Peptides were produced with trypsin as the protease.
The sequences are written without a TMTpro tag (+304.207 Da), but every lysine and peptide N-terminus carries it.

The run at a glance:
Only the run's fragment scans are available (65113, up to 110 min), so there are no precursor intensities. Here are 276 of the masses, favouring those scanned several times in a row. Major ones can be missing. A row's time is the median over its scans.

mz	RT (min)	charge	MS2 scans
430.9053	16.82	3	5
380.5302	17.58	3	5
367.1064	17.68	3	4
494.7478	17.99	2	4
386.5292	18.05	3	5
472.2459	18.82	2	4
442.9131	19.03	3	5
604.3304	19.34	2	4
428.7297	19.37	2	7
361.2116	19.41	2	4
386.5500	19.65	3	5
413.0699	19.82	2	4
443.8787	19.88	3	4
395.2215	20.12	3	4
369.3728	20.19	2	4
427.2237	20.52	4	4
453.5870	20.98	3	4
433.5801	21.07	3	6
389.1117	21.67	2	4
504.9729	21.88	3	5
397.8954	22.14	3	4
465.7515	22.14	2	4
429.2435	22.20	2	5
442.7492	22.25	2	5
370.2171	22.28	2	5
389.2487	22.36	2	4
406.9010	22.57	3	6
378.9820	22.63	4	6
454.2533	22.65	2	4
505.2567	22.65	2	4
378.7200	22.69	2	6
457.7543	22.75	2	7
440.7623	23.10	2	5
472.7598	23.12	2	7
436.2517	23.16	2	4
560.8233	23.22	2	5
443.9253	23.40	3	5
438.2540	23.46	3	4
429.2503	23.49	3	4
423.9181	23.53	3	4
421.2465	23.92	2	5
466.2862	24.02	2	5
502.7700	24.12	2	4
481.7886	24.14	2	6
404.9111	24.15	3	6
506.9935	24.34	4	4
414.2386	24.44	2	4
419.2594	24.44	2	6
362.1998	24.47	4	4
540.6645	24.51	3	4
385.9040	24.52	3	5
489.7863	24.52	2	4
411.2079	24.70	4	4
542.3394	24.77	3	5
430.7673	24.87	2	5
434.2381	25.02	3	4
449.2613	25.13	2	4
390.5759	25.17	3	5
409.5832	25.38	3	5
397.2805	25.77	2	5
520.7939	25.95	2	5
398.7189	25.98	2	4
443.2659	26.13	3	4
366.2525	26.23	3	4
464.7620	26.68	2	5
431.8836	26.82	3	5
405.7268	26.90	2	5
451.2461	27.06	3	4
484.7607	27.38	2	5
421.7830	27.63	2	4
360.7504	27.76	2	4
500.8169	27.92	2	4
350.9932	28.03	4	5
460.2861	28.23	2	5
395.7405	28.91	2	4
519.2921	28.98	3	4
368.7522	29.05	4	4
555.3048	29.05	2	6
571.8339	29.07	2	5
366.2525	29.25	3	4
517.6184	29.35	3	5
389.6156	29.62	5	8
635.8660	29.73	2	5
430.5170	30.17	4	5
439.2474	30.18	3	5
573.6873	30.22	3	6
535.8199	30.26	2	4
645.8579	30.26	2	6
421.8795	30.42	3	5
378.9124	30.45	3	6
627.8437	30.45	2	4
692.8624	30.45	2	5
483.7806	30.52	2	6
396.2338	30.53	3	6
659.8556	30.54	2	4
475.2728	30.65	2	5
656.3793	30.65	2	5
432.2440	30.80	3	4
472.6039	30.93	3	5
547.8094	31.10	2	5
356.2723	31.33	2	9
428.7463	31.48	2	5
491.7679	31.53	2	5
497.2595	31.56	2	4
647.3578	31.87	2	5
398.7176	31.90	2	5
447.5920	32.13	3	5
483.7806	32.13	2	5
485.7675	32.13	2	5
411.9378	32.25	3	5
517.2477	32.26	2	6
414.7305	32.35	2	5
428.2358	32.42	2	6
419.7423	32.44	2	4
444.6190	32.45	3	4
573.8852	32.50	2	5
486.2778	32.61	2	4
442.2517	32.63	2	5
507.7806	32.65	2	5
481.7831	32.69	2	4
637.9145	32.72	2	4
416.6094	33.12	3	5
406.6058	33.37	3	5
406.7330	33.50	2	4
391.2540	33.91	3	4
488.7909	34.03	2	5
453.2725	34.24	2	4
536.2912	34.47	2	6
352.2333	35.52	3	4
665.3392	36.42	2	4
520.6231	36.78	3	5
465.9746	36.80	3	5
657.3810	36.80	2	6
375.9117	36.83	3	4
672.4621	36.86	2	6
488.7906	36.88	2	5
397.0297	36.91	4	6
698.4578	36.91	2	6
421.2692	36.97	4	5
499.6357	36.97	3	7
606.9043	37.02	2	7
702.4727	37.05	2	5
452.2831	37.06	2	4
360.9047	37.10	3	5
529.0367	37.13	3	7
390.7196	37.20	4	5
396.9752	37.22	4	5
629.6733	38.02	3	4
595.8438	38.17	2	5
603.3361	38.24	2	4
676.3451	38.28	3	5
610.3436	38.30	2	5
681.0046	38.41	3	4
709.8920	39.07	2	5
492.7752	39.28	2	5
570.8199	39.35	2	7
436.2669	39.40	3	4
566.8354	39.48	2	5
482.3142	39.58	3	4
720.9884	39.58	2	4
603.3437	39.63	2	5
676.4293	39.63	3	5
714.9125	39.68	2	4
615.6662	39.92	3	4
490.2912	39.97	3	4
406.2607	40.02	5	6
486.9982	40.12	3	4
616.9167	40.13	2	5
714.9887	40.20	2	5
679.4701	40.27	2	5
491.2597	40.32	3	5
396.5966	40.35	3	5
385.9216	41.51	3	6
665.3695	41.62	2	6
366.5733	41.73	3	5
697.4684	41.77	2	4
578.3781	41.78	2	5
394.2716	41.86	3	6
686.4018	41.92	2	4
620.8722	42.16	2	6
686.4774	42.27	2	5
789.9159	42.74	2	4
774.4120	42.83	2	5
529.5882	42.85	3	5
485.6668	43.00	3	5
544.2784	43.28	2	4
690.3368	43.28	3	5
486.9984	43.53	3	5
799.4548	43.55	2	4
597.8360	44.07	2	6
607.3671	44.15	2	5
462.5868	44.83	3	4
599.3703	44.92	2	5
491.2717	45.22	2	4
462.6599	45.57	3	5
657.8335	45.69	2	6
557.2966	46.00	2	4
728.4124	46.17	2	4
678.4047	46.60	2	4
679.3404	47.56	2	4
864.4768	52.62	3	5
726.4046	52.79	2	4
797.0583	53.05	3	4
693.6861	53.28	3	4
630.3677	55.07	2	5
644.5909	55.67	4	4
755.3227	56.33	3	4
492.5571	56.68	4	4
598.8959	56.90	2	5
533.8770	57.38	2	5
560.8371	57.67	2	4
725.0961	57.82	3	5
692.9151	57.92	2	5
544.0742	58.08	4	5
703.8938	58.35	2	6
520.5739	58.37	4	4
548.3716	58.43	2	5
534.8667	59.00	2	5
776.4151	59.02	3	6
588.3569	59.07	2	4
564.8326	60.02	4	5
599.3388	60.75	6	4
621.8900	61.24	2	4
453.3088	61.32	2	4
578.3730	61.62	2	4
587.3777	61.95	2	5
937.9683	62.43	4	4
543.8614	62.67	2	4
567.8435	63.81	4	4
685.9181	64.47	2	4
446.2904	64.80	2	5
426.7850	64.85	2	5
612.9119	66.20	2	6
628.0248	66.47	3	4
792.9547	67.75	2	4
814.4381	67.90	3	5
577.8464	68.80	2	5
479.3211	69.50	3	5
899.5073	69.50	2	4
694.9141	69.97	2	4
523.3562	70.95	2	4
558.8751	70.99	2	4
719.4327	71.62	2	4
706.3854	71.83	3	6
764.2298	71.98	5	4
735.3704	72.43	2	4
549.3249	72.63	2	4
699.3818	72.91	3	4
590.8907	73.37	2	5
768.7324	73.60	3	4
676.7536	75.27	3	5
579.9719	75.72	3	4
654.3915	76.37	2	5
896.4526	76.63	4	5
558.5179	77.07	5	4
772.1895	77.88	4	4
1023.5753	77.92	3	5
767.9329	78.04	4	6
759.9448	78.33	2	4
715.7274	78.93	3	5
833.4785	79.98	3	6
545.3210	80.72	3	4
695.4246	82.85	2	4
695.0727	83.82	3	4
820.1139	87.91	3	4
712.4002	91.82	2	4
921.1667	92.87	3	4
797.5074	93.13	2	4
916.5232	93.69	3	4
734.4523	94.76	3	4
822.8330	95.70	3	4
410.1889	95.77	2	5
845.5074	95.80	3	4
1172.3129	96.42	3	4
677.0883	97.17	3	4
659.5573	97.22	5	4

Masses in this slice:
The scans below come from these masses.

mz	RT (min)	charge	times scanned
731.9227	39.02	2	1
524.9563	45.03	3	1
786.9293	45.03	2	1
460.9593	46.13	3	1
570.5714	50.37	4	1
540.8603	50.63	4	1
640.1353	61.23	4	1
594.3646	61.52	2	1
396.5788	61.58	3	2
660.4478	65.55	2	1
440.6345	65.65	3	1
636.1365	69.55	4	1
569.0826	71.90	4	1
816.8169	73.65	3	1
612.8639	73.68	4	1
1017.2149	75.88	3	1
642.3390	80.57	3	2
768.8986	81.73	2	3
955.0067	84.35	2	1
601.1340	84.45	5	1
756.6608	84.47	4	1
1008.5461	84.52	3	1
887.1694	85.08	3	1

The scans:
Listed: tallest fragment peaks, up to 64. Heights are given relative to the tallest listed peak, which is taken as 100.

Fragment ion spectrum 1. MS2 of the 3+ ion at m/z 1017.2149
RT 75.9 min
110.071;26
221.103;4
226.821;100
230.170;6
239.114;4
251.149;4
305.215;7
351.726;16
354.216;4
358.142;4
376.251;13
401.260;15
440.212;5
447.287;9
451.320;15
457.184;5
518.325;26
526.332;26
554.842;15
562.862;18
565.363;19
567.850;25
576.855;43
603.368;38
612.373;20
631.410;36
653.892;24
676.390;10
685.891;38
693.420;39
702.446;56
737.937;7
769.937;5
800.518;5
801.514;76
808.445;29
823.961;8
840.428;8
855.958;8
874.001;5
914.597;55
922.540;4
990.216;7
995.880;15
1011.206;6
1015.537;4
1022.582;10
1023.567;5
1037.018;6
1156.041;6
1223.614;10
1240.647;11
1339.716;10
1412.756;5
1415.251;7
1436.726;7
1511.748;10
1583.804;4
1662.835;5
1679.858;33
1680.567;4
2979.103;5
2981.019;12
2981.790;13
Peaks accounted for:
  110.071 Imm-H
  221.103 internal HT-H2O
  239.114 internal HT
  251.149 internal IH
  305.215 tag ion
  376.251 b1
  440.212 internal PAGDV
  447.287 b2
  451.320 y1
  457.184 internal HTAM[Oxidation]
  518.325 b3
  526.332 b8++
  565.363 y2
  567.850 b9-H2O++
  576.855 b9++
  603.368 b10-H2O++
  612.373 b10++
  631.410 b4
  676.390 y3-NH3
  685.891 b11++
  693.420 y3
  702.446 b5
  769.937 b13++
  801.514 b6
  808.445 y4
  840.428 y12++
  855.958 b15++
  914.597 b7
  995.880 precursor-CH4SO+++
  1011.206 precursor-H2O+++
  1022.582 y6
  1223.614 y7-NH3
  1240.647 y7
  1339.716 y8
  1436.726 y9-H2O
  1662.835 y12-NH3
  1679.858 y12
First choice: AAAIAVIHTAM[Oxidation]PAGDVW[Dioxidation]TIDQNK
Posterior probability: 90%
Next best: -

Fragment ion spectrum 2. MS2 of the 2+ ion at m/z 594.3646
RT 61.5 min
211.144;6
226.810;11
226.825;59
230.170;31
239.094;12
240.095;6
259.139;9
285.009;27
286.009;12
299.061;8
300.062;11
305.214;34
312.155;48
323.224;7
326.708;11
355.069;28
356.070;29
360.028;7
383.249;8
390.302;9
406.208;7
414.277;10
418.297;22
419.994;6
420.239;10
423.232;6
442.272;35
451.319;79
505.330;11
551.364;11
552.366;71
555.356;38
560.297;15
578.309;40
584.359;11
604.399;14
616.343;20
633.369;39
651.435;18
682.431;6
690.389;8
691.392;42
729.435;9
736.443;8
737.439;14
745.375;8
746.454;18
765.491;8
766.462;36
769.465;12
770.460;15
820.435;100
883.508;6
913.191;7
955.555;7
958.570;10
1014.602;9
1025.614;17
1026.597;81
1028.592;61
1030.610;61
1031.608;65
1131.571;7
Peaks accounted for:
  259.139 y2-NH3
  305.214 tag ion
  383.249 b4++
  406.208 y3-NH3
  414.277 a1
  423.232 y3
  442.272 b1
  555.356 b2
  616.343 y5-NH3
  633.369 y5
  746.454 y6
  765.491 b4
First choice: HLPLFTR
Posterior probability: 65%
Next best: -
Apparently also in the isolation window: DGTLEPVDVTK (3+, m/z 594.68): y1 451.319, y2 552.366, b3 578.309, y3 651.435, b4 691.392, y4 766.462, b5 820.435

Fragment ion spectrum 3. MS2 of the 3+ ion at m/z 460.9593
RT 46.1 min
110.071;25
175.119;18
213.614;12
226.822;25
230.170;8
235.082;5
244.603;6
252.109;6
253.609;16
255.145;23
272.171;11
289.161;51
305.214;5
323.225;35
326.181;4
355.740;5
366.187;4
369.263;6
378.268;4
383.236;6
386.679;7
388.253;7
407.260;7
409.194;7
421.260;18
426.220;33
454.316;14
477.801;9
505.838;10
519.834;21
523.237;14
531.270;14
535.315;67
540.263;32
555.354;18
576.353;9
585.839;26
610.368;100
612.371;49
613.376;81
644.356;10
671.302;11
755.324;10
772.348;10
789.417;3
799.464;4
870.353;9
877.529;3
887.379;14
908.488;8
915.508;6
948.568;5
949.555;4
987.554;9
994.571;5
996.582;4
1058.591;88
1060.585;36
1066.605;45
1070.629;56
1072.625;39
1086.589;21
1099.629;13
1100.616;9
Peaks accounted for:
  175.119 y1
  255.145 y2-NH3
  272.171 y2
  305.214 tag ion
  326.181 y3-NH3
  369.263 b1++
  454.316 b3++
  519.834 b4++
  531.270 y5
  555.354 b5++
  644.356 y6
First choice: KLGMAPR
Posterior probability: 90%
Next best: -

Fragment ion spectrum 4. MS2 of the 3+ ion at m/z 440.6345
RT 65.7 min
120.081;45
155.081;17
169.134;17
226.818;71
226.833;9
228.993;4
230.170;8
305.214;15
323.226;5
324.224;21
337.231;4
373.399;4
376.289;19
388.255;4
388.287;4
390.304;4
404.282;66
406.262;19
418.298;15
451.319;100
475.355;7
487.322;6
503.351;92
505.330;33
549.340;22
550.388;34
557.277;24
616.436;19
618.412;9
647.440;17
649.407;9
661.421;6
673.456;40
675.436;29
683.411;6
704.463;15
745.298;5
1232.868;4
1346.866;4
Peaks accounted for:
  155.081 internal GP
  305.214 tag ion
  324.224 y3++
  376.289 a1
  404.282 b1
  451.319 y1
  475.355 a2
  503.351 b2
  550.388 y2
  616.436 b3
  647.440 y3
  673.456 b4
  704.463 y4
First choice: VVIGPVK
Posterior probability: 99%
Next best: -

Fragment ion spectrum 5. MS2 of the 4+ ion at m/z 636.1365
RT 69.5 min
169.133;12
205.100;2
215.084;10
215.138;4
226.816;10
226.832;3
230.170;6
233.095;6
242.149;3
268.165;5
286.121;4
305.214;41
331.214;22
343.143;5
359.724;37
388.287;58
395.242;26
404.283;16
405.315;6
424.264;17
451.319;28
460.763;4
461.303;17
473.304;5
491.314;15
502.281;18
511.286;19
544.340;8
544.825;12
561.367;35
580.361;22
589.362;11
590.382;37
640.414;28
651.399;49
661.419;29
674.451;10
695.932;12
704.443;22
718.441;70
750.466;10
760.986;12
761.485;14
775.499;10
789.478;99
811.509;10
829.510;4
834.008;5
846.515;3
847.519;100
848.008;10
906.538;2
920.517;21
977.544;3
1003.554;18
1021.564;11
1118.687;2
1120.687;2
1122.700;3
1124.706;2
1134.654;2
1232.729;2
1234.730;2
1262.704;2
Peaks accounted for:
  205.100 internal MT-CO
  215.084 internal MT-H2O
  215.138 internal TL
  233.095 internal MT
  242.149 internal LQ
  268.165 internal PVA
  305.214 tag ion
  404.283 b1
  424.264 y5++
  451.319 y1
  473.304 b2-H2O
  491.314 b2
  561.367 internal QK
  580.361 y2
  590.382 b3
  640.414 y6++
  651.399 y3
  661.419 b4
  674.451 internal LQK
  695.932 y7-NH3++
  704.443 y7++
  718.441 b5
  750.466 y4
  760.986 y8++
  761.485 a6
  775.499 internal TLQK
  789.478 b6
  811.509 y9++
  829.510 y5-H2O
  847.519 y5
  848.008 b11++
  920.517 b7
  1003.554 b8-H2O
  1021.564 b8
  1134.654 b9
  1262.704 b10
First choice: VSVAGAMTLQKPVAEK
Posterior probability: 99%
Next best: -

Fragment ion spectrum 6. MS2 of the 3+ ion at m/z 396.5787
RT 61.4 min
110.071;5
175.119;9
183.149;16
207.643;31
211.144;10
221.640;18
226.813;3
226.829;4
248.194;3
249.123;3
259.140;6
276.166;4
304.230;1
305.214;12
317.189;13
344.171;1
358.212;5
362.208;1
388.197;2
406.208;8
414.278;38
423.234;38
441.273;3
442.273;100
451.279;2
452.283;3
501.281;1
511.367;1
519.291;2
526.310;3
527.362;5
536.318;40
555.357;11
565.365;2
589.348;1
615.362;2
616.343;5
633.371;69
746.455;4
Peaks accounted for:
  110.071 Imm-H
  175.119 y1
  183.149 internal LP-CO
  211.144 internal LP
  221.640 b1++
  249.123 internal FT
  259.140 y2-NH3
  276.166 y2
  305.214 tag ion
  317.189 y5++
  358.212 internal PLF
  362.208 internal LFT
  406.208 y3-NH3
  414.278 a1
  423.234 y3
  442.273 b1
  519.291 y4-NH3
  527.362 a2
  536.318 y4
  555.357 b2
  615.362 y5-H2O
  616.343 y5-NH3
  633.371 y5
  746.455 y6
First choice: HLPLFTR
Posterior probability: 99%
Next best: -

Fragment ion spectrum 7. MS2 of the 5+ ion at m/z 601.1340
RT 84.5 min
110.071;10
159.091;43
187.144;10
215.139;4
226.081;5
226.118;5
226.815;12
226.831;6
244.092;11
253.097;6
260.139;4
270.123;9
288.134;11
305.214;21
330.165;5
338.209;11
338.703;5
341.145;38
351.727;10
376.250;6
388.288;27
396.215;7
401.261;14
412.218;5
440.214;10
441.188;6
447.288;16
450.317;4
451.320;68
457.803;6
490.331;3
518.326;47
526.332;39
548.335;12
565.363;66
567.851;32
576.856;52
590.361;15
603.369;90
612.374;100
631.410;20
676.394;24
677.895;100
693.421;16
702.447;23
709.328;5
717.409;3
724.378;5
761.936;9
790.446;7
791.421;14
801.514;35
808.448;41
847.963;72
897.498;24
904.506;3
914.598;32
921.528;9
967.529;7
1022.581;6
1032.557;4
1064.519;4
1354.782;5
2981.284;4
Relative to scan 1, this peptide measures about 47.99 Da lighter. The peaks in common include scan 1's b8++, b9++, b10++, y1, y2, y3, y4 and y6.
Peaks accounted for:
  110.071 Imm-H
  159.091 Imm-W
  187.144 internal TI-CO
  215.139 internal TI
  226.118 internal PAG
  244.092 internal DQ
  260.139 internal WT-CO
  270.123 internal WT-H2O
  288.134 internal WT
  305.214 tag ion
  330.165 internal TID
  338.703 y3-NH3++
  341.145 internal PAGD
  376.250 b1
  396.215 y4-NH3++
  440.214 internal PAGDV
  441.188 internal HTAM
  447.288 b2
  451.320 y1
  490.331 a3
  518.326 b3
  526.332 b8++
  548.335 y2-NH3
  565.363 y2
  567.851 b9-H2O++
  576.856 b9++
  603.369 b10-H2O++
  612.374 b10++
  631.410 b4
  676.394 y3-NH3
  677.895 b11++
  693.421 y3
  702.447 b5
  717.409 b12-H2O++
  761.936 b13++
  790.446 b14++
  791.421 y4-NH3
  801.514 b6
  808.448 y4
  847.963 b15++
  897.498 b16++
  904.506 y5-NH3
  914.598 b7
  921.528 y5
  1022.581 y6
  1354.782 b11
First choice: AAAIAVIHTAMPAGDVWTIDQNK
Posterior probability: 99%
Next best: -

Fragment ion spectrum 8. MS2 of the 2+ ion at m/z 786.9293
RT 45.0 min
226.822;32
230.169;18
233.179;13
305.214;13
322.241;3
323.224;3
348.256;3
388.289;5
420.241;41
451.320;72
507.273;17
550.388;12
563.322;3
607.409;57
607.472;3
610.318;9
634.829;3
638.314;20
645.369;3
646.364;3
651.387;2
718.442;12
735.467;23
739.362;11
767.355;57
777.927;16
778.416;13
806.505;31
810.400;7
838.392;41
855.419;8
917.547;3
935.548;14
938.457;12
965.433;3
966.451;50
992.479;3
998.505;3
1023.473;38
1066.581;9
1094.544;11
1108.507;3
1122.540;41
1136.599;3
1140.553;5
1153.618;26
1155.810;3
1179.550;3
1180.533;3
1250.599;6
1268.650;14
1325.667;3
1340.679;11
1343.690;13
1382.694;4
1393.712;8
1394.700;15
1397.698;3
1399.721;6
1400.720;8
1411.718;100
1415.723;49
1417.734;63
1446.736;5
Peaks accounted for:
  305.214 tag ion
  420.241 b1
  451.320 y1
  507.273 b2
  550.388 y2
  607.409 y3
  610.318 a3
  638.314 b3
  718.442 y4-NH3
  735.467 y4
  739.362 a4
  767.355 b4
  777.927 precursor-H2O++
  778.416 precursor-NH3++
  806.505 y5
  810.400 a5
  838.392 b5
  935.548 y6
  938.457 a6
  966.451 b6
  1023.473 b7
  1066.581 y7
  1094.544 a8
  1122.540 b8
  1136.599 y8-NH3
  1153.618 y8
First choice: DSMEAQGVK
Posterior probability: 99%
Next best: -

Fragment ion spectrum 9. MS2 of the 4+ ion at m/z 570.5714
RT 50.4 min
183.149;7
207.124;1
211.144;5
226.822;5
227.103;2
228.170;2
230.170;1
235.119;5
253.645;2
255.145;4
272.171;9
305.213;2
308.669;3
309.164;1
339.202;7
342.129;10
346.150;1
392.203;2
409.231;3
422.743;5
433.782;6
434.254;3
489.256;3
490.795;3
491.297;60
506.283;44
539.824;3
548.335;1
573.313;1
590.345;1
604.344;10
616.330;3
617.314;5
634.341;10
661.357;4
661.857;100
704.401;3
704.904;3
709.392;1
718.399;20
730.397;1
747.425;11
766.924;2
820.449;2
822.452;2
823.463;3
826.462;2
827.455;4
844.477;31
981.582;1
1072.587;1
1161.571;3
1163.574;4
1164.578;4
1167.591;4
Peaks accounted for:
  183.149 internal IP-CO
  207.124 internal PH-CO
  211.144 internal IP
  227.103 internal PE
  235.119 internal PH
  253.645 y4++
  255.145 y2-NH3
  272.171 y2
  305.213 tag ion
  309.164 y5-NH3++
  339.202 internal PLQ
  342.129 internal DPE
  392.203 y3-NH3
  409.231 y3
  422.743 y7++
  433.782 b2++
  434.254 b1
  489.256 y4-NH3
  491.297 b3++
  506.283 y4
  539.824 b4++
  548.335 internal KD
  573.313 internal PLQPH
  604.344 b5++
  617.314 y5-NH3
  634.341 y5
  661.857 b6++
  709.392 b7-H2O++
  718.399 b7++
  730.397 y6-NH3
  747.425 y6
  766.924 b8++
  823.463 b9++
  827.455 y7-NH3
  844.477 y7
  981.582 b3
  1072.587 y9
First choice: EKDPEDIPLQPHPR
Posterior probability: 99%
Next best: -

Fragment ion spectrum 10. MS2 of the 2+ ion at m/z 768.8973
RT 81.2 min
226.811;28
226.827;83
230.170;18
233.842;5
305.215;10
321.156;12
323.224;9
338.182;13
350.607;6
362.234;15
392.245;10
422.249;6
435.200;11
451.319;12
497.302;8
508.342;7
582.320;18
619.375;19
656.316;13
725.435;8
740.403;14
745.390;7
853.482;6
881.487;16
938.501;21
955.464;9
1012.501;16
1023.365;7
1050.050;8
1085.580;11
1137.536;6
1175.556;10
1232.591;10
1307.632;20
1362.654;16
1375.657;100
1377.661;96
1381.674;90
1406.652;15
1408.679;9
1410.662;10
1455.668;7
Peaks accounted for:
  305.215 tag ion
  321.156 y2-NH3
  338.182 y2
  362.234 b1
  435.200 y3-NH3
  497.302 a2
  582.320 b3
  656.316 y5
  853.482 a5
  881.487 b5
  938.501 b6
  955.464 y7
  1012.501 y8
  1085.580 b7
  1175.556 y9
  1362.654 b9
First choice: GYGWLGFNYR
Posterior probability: 99%
Next best: -

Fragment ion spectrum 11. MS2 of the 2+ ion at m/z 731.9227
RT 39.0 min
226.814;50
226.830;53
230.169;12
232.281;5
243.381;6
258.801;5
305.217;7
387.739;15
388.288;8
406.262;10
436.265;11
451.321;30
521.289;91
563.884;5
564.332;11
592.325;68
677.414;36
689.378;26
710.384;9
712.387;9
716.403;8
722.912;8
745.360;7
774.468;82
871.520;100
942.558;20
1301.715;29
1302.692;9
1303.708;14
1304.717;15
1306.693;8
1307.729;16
Peaks accounted for:
  305.217 tag ion
  387.739 y4++
  406.262 b1
  436.265 y5++
  451.321 y1
  521.289 b2
  564.332 a3
  592.325 b3
  677.414 y3
  689.378 b4
  722.912 precursor-H2O++
  774.468 y4
  871.520 y5
  942.558 y6
First choice: TDAPPPEK
Posterior probability: 99%
Next best: -

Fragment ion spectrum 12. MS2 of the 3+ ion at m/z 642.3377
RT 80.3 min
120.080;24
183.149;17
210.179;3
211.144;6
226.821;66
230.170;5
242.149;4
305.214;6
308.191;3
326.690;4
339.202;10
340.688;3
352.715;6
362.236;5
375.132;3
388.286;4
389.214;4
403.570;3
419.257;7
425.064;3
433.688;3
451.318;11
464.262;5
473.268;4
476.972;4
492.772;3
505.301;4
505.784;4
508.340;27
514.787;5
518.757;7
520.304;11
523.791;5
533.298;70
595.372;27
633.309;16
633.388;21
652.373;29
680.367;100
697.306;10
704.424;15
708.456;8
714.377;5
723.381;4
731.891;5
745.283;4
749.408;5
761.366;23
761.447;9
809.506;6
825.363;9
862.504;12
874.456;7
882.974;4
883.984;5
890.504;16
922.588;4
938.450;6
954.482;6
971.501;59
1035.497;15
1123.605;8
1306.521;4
Peaks accounted for:
  120.080 Imm-F
  305.214 tag ion
  339.202 internal PLQ
  362.236 b1
  419.257 b2
  505.301 a3
  533.298 b3
  633.309 y5-CH4SO
  652.373 a4
  680.367 b4
  697.306 y5
  761.366 y6-CH4SO
  825.363 y6
  862.504 a6
  874.456 y7-CH4SO
  890.504 b6
  938.450 y7
  971.501 y8-CH4SO
  1035.497 y8
First choice: GGNFPLPLQFNNM[Oxidation]R
Posterior probability: 99%
Next best: -
Apparently also in the isolation window: GGTLAGTTTLNNGAILTLSGK (4+, m/z 642.88): y1 451.318, y2 508.340, b3 520.304, y3 595.372, b4 633.388, b5 704.424, y4 708.456, b6 761.447, y5 809.506, y6 922.588

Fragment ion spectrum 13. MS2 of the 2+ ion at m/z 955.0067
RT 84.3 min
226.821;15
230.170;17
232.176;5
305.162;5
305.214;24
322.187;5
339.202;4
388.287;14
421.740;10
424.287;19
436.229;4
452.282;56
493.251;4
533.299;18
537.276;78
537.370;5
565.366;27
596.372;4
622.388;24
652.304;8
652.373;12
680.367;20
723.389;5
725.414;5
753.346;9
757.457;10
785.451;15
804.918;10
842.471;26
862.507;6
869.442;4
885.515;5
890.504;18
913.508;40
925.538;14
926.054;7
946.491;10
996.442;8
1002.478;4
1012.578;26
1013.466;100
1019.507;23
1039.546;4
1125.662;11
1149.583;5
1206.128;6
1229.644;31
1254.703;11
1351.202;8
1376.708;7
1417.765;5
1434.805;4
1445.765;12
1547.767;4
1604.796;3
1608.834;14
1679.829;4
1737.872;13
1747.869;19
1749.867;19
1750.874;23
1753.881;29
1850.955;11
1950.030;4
Compared with scan 12, the neutral mass is about 15.99 Da lighter. Recurring here: that scan's b3, b4 and b6. Shifted by that mass: scan 12's y8 to 1019.507.
Peaks accounted for:
  305.214 tag ion
  533.299 b3
  652.373 a4
  680.367 b4
  862.507 a6
  890.504 b6
  946.491 precursor-NH3++
  1002.478 y8-NH3
  1019.507 y8
  1229.644 y10
  1376.708 y11
  1547.767 y13
First choice: GGNFPLPLQFNNMR
Posterior probability: 90%
Next best: -
Apparently also in the isolation window: FIGYGAVLEYKPYTDTNFR (3+, m/z 954.85): y2 322.187, y3 436.229, y4 537.276, b2 565.366, b3 622.388, y5 652.304, y6 753.346, b4 785.451, b5 842.471, b6 913.508, b7 1012.578, y8 1013.466, b8 1125.662, b9 1254.703, b10 1417.765, y9 1445.765, y10 1608.834, y11 1737.872, y12 1850.955, y13 1950.030

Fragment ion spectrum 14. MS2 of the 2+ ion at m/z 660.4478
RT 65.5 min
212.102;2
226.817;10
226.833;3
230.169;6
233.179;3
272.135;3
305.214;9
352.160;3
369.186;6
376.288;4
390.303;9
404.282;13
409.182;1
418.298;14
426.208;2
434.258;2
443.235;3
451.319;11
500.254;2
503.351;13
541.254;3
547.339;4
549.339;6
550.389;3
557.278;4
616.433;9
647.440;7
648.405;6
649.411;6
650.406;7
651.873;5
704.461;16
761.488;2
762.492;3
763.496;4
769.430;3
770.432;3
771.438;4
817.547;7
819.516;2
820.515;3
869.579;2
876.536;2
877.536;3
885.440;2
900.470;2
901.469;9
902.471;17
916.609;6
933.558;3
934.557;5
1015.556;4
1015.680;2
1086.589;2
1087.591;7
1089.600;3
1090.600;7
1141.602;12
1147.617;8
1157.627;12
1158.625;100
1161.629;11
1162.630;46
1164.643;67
Same neutral mass as scan 4, at another charge and at about the same time. Recurring here: that scan's b1, b2, b3, y1, y2, y3 and y4.
Peaks accounted for:
  305.214 tag ion
  376.288 a1
  404.282 b1
  451.319 y1
  503.351 b2
  550.389 y2
  616.433 b3
  647.440 y3
  704.461 y4
  817.547 y5
  869.579 b6
  916.609 y6
First choice: VVIGPVK
Posterior probability: 99%
Next best: -
Apparently also in the isolation window: IMVLGGGPNR (2+, m/z 659.39): y4 443.235, y5 500.254, b2 549.339, y6 557.278, b3 648.405, b4 761.488, y8 769.430, y9 900.470

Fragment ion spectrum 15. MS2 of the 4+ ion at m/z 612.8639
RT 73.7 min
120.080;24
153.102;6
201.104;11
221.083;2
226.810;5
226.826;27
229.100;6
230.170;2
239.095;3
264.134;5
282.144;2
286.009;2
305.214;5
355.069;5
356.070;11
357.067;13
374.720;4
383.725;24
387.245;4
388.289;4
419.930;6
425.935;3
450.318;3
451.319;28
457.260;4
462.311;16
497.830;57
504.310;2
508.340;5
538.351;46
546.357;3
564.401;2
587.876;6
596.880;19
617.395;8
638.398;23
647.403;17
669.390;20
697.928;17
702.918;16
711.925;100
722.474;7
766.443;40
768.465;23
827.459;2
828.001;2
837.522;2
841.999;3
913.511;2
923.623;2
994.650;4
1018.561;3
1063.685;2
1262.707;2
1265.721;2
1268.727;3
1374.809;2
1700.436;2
Peaks accounted for:
  120.080 Imm-F
  201.104 internal PM-CO
  229.100 internal PM
  305.214 tag ion
  374.720 y4-H2O++
  383.725 y4++
  451.319 y1
  457.260 y5++
  462.311 b3++
  497.830 b4++
  538.351 y2
  546.357 b5++
  587.876 b6-H2O++
  596.880 b6++
  638.398 b7-H2O++
  647.403 b7++
  669.390 y3
  702.918 b8-H2O++
  711.925 b8++
  766.443 y4
  768.465 b9++
  841.999 b10++
  913.511 y5
  923.623 b3
  994.650 b4
First choice: SKVAPTTELFPMSK
Posterior probability: 99%
Next best: -

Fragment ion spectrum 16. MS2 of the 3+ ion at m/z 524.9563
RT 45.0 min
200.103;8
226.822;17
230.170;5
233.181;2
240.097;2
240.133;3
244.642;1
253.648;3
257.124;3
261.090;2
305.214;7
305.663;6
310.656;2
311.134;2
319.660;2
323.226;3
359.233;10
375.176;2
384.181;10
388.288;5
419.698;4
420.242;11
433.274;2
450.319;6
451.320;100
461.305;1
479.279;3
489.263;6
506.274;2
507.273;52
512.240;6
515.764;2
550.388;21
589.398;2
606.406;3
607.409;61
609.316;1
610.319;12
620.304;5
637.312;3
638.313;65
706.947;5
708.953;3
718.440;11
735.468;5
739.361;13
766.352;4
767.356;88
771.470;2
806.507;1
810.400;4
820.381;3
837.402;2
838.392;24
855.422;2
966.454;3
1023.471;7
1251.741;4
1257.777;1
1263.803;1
The same neutral mass as scan 8, in a different charge state and at about the same time. The peaks in common include scan 8's b5, b6, b7, y1, y2, y3, y4 and y5.
Peaks accounted for:
  200.103 internal AQ
  257.124 internal AQG
  261.090 internal ME
  305.214 tag ion
  420.242 b1
  451.320 y1
  479.279 a2
  489.263 b2-H2O
  507.273 b2
  550.388 y2
  589.398 y3-H2O
  607.409 y3
  610.319 a3
  620.304 b3-H2O
  638.313 b3
  718.440 y4-NH3
  735.468 y4
  739.361 a4
  767.356 b4
  806.507 y5
  810.400 a5
  820.381 b5-H2O
  838.392 b5
  966.454 b6
  1023.471 b7
First choice: DSMEAQGVK
Posterior probability: 99%
Next best: -

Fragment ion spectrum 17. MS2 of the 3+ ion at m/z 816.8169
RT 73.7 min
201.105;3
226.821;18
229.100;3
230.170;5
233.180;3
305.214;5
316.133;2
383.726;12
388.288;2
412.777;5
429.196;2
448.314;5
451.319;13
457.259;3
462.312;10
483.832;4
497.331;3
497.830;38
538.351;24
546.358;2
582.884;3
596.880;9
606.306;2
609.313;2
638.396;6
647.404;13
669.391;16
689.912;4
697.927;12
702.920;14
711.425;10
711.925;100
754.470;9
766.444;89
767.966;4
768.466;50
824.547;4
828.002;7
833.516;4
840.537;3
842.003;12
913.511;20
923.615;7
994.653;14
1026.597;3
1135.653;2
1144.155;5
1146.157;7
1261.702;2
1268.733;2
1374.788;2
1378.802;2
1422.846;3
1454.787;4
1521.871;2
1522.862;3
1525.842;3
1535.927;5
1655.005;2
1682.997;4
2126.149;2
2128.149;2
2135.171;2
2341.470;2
Same neutral mass as scan 15, in a different charge state and at about the same time. Shared peaks include scan 15's b10++, y1, y2, y3, y4, y4++, y5 and y5++.
Peaks accounted for:
  201.105 internal PM-CO
  229.100 internal PM
  305.214 tag ion
  316.133 internal PMS
  383.726 y4++
  412.777 b2++
  429.196 internal PTTE
  451.319 y1
  457.259 y5++
  462.312 b3++
  497.830 b4++
  538.351 y2
  546.358 b5++
  596.880 b6++
  638.396 b7-H2O++
  647.404 b7++
  669.391 y3
  702.920 b8-H2O++
  711.925 b8++
  766.444 y4
  768.466 b9++
  824.547 b2
  842.003 b10++
  913.511 y5
  923.615 b3
  994.653 b4
  1026.597 y6
  1422.846 b8
  1454.787 y10
  1535.927 b9
  1655.005 a10
  1682.997 b10
First choice: SKVAPTTELFPMSK
Posterior probability: 99%
Next best: -

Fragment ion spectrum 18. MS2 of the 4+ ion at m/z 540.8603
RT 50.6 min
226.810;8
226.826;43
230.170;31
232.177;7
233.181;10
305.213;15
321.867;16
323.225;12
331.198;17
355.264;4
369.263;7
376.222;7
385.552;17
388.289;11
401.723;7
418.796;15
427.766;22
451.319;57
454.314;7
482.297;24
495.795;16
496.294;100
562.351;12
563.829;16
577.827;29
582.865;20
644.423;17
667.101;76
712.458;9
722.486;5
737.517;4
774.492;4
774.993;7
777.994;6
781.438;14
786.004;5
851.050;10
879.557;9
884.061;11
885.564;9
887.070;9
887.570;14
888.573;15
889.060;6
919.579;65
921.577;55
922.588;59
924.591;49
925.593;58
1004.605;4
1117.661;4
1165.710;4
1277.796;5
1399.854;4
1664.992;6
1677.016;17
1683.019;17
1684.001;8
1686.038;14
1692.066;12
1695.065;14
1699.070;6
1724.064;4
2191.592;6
Peaks accounted for:
  305.213 tag ion
  369.263 b1++
  418.796 b2++
  451.319 y1
  454.314 b3++
  582.865 b5++
  712.458 y7++
  737.517 b1
  1277.796 b6
First choice: KVAEQLKK
Posterior probability: 80%
Next best: -

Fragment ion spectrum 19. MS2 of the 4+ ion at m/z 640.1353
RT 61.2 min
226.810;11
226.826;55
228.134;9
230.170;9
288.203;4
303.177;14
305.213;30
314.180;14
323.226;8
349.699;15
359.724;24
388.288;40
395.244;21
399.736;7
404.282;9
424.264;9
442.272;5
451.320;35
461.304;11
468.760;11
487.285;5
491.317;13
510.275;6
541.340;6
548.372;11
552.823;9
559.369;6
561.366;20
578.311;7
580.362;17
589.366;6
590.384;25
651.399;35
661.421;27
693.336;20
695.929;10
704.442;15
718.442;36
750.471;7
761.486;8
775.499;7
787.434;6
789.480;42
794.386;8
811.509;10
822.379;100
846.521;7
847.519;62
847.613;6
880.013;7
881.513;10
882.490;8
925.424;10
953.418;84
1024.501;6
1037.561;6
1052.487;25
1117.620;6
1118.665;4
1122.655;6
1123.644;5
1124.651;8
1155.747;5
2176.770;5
Against scan 5, this peptide measures about 16.00 Da heavier. Shared peaks include scan 5's y1, y2, y3, y4, y5, y5++, y7++ and y9++. Moved by the same mass: that scan's b8 to 1037.561.
Peaks accounted for:
  228.134 internal VAG
  305.213 tag ion
  404.282 b1
  424.264 y5++
  451.320 y1
  491.317 b2
  541.340 y9+++
  580.362 y2
  590.384 b3
  651.399 y3
  661.421 b4
  695.929 y7-NH3++
  704.442 y7++
  718.442 b5
  750.471 y4
  761.486 a6
  775.499 internal TLQK
  789.480 b6
  811.509 y9++
  847.519 y5
  1037.561 b8
First choice: VSVAGAM[Oxidation]TLQKPVAEK
Posterior probability: 99%
Next best: -

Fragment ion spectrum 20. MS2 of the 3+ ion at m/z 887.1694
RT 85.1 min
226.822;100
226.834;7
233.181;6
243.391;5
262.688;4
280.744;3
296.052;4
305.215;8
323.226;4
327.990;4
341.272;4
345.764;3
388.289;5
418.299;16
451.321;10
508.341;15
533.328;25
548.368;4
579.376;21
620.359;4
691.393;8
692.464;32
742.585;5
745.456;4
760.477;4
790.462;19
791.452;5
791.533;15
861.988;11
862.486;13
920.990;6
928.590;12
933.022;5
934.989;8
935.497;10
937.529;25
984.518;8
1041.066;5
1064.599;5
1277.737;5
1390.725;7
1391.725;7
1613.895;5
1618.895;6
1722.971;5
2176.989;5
Peaks accounted for:
  305.215 tag ion
  418.299 b1
  451.321 y1
  508.341 y2
  533.328 b2
  579.376 y3
  620.359 b3
  691.393 b4
  692.464 y4
  790.462 b5
  791.533 y5
  861.988 y15++
  862.486 y15++ isotope
  928.590 y6
  934.989 b16++
  935.497 b16++ isotope
  937.529 b6
  984.518 b17++
  1041.066 b18++
  1390.725 b12
  1391.725 b12 isotope
  1722.971 y15
First choice: LN[Deamidated]SAVFPGGQGGPLMHVIAGK
Posterior probability: 99%
Next best: -

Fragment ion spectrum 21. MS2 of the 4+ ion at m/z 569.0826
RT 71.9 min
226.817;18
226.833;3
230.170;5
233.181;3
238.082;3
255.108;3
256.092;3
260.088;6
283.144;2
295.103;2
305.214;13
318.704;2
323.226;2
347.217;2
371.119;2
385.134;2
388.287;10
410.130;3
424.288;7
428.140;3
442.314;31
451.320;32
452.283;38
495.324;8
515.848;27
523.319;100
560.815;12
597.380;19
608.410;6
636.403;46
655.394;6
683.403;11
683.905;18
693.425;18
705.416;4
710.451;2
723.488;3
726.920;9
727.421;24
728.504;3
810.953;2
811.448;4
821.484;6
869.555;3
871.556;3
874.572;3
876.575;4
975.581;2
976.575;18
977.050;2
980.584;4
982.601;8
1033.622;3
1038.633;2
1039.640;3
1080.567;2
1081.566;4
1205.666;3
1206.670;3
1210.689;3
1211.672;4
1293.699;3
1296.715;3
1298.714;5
Peaks accounted for:
  260.088 internal SGD
  305.214 tag ion
  424.288 a1
  442.314 y2++
  451.320 y1
  452.283 b1
  495.324 a2
  515.848 y3++
  523.319 b2
  597.380 y4++
  608.410 a3
  636.403 b3
  683.403 y6++
  683.905 y6++ isotope
  693.425 b4
  726.920 y7++
  810.953 y9-NH3++
  811.448 y9-NH3++ isotope
  821.484 b5
  1080.567 b8
First choice: FAIGQSGDYFKK
Posterior probability: 99%
Next best: -

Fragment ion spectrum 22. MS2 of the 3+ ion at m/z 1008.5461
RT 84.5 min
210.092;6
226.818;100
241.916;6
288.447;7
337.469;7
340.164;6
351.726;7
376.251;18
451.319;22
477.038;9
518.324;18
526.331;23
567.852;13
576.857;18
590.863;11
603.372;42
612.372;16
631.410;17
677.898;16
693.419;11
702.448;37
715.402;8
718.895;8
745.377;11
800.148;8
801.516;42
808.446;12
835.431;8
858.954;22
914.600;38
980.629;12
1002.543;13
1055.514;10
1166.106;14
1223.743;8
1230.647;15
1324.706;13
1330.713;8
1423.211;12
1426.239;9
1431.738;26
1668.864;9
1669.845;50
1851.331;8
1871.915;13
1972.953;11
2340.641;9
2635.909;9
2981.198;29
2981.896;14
Compared with scan 7, the neutral mass is about 21.98 Da heavier. Recurring here: that scan's b7, b8++, b9++, b10++, b11++, y1, y3 and y4. Moved by the same mass, divided by the ion's charge: that scan's b15++ to 858.954.
Peaks accounted for:
  376.251 b1
  451.319 y1
  518.324 b3
  526.331 b8++
  567.852 b9-H2O++
  576.857 b9++
  603.372 b10-H2O++
  612.372 b10++
  631.410 b4
  677.898 b11++
  693.419 y3
  702.448 b5
  801.516 b6
  808.446 y4
  835.431 y12++
  858.954 b15++
  914.600 b7
  1002.543 precursor-H2O+++
  1055.514 y16++
  1166.106 b20++
  1223.743 b10
  1324.706 y22++
  1669.845 y12
  1871.915 y14
  1972.953 y15
First choice: AAAIAVIHTAMPAGDVWTIDQNK with a sodium ion in place of a proton (+21.982 Da) (unlocalised)
Posterior probability: 90%
Next best: -

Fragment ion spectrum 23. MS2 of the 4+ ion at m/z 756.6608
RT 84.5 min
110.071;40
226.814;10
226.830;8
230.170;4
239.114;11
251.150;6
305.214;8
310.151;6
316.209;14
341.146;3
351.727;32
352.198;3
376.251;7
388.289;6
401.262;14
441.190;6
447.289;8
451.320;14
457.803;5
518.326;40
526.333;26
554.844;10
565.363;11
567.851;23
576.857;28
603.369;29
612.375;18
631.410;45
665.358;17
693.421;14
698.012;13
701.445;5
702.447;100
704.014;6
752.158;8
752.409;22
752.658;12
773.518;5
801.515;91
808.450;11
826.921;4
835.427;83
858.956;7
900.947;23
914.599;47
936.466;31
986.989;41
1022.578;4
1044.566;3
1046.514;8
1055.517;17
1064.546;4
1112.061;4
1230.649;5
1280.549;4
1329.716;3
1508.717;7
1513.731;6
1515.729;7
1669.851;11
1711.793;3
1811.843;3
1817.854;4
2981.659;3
The same neutral mass as scan 22, at another charge and at about the same time. A modification may sit on another residue here, which would move the fragments between the two sites. Recurring here: that scan's b8++, b9++, b10++, y1, y3, y12, y12++ and y16++.
Peaks accounted for:
  110.071 Imm-H
  239.114 internal HT
  251.150 internal IH
  305.214 tag ion
  310.151 internal HTA
  341.146 internal PAGD
  352.198 internal IHT
  376.251 b1
  441.190 internal HTAM
  447.289 b2
  451.320 y1
  518.326 b3
  526.333 b8++
  565.363 y2
  567.851 b9-H2O++
  576.857 b9++
  603.369 b10-H2O++
  612.375 b10++
  631.410 b4
  665.358 y8++
  693.421 y3
  702.447 b5
  704.014 y16+++
  752.158 precursor-H2O++++
  752.409 precursor-NH3++++
  752.658 precursor-NH3++++ isotope
  773.518 a6
  801.515 b6
  826.921 y12-NH3++
  835.427 y12++
  900.947 y13++
  914.599 b7
  936.466 y14++
  986.989 y15++
  1044.566 y6
  1046.514 y16-H2O++
  1055.517 y16++
  1112.061 y17++
  1230.649 y7
  1329.716 y8
  1669.851 y12
First choice: AAAIAVIHTAMPAGDVWTIDQNK and a sodium ion in place of a proton (+21.982 Da), position not fixed by the fragments
Posterior probability: 90%
Next best: -

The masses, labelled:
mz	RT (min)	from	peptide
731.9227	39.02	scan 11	TDAPPPEK
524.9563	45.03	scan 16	DSMEAQGVK
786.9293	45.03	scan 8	DSMEAQGVK
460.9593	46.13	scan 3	KLGMAPR
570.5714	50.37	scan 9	EKDPEDIPLQPHPR
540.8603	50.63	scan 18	KVAEQLKK (uncertain)
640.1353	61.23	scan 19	VSVAGAM[Oxidation]TLQKPVAEK
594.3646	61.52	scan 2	HLPLFTR (uncertain)
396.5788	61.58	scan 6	HLPLFTR
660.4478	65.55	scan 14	VVIGPVK
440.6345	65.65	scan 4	VVIGPVK
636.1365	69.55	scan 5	VSVAGAMTLQKPVAEK
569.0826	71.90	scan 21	FAIGQSGDYFKK
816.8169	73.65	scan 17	SKVAPTTELFPMSK
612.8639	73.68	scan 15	SKVAPTTELFPMSK
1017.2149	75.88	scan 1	AAAIAVIHTAM[Oxidation]PAGDVW[Dioxidation]TIDQNK
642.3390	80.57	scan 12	GGNFPLPLQFNNM[Oxidation]R
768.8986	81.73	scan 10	GYGWLGFNYR
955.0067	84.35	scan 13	GGNFPLPLQFNNMR
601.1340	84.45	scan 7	AAAIAVIHTAMPAGDVWTIDQNK
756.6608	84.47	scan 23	AAAIAVIHTAMPAGDVWTIDQNK with a sodium ion in place of a proton (+21.982 Da); the site is not settled
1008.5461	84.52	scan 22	AAAIAVIHTAMPAGDVWTIDQNK with a sodium ion in place of a proton (+21.982 Da); the site is not settled
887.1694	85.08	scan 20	LN[Deamidated]SAVFPGGQGGPLMHVIAGK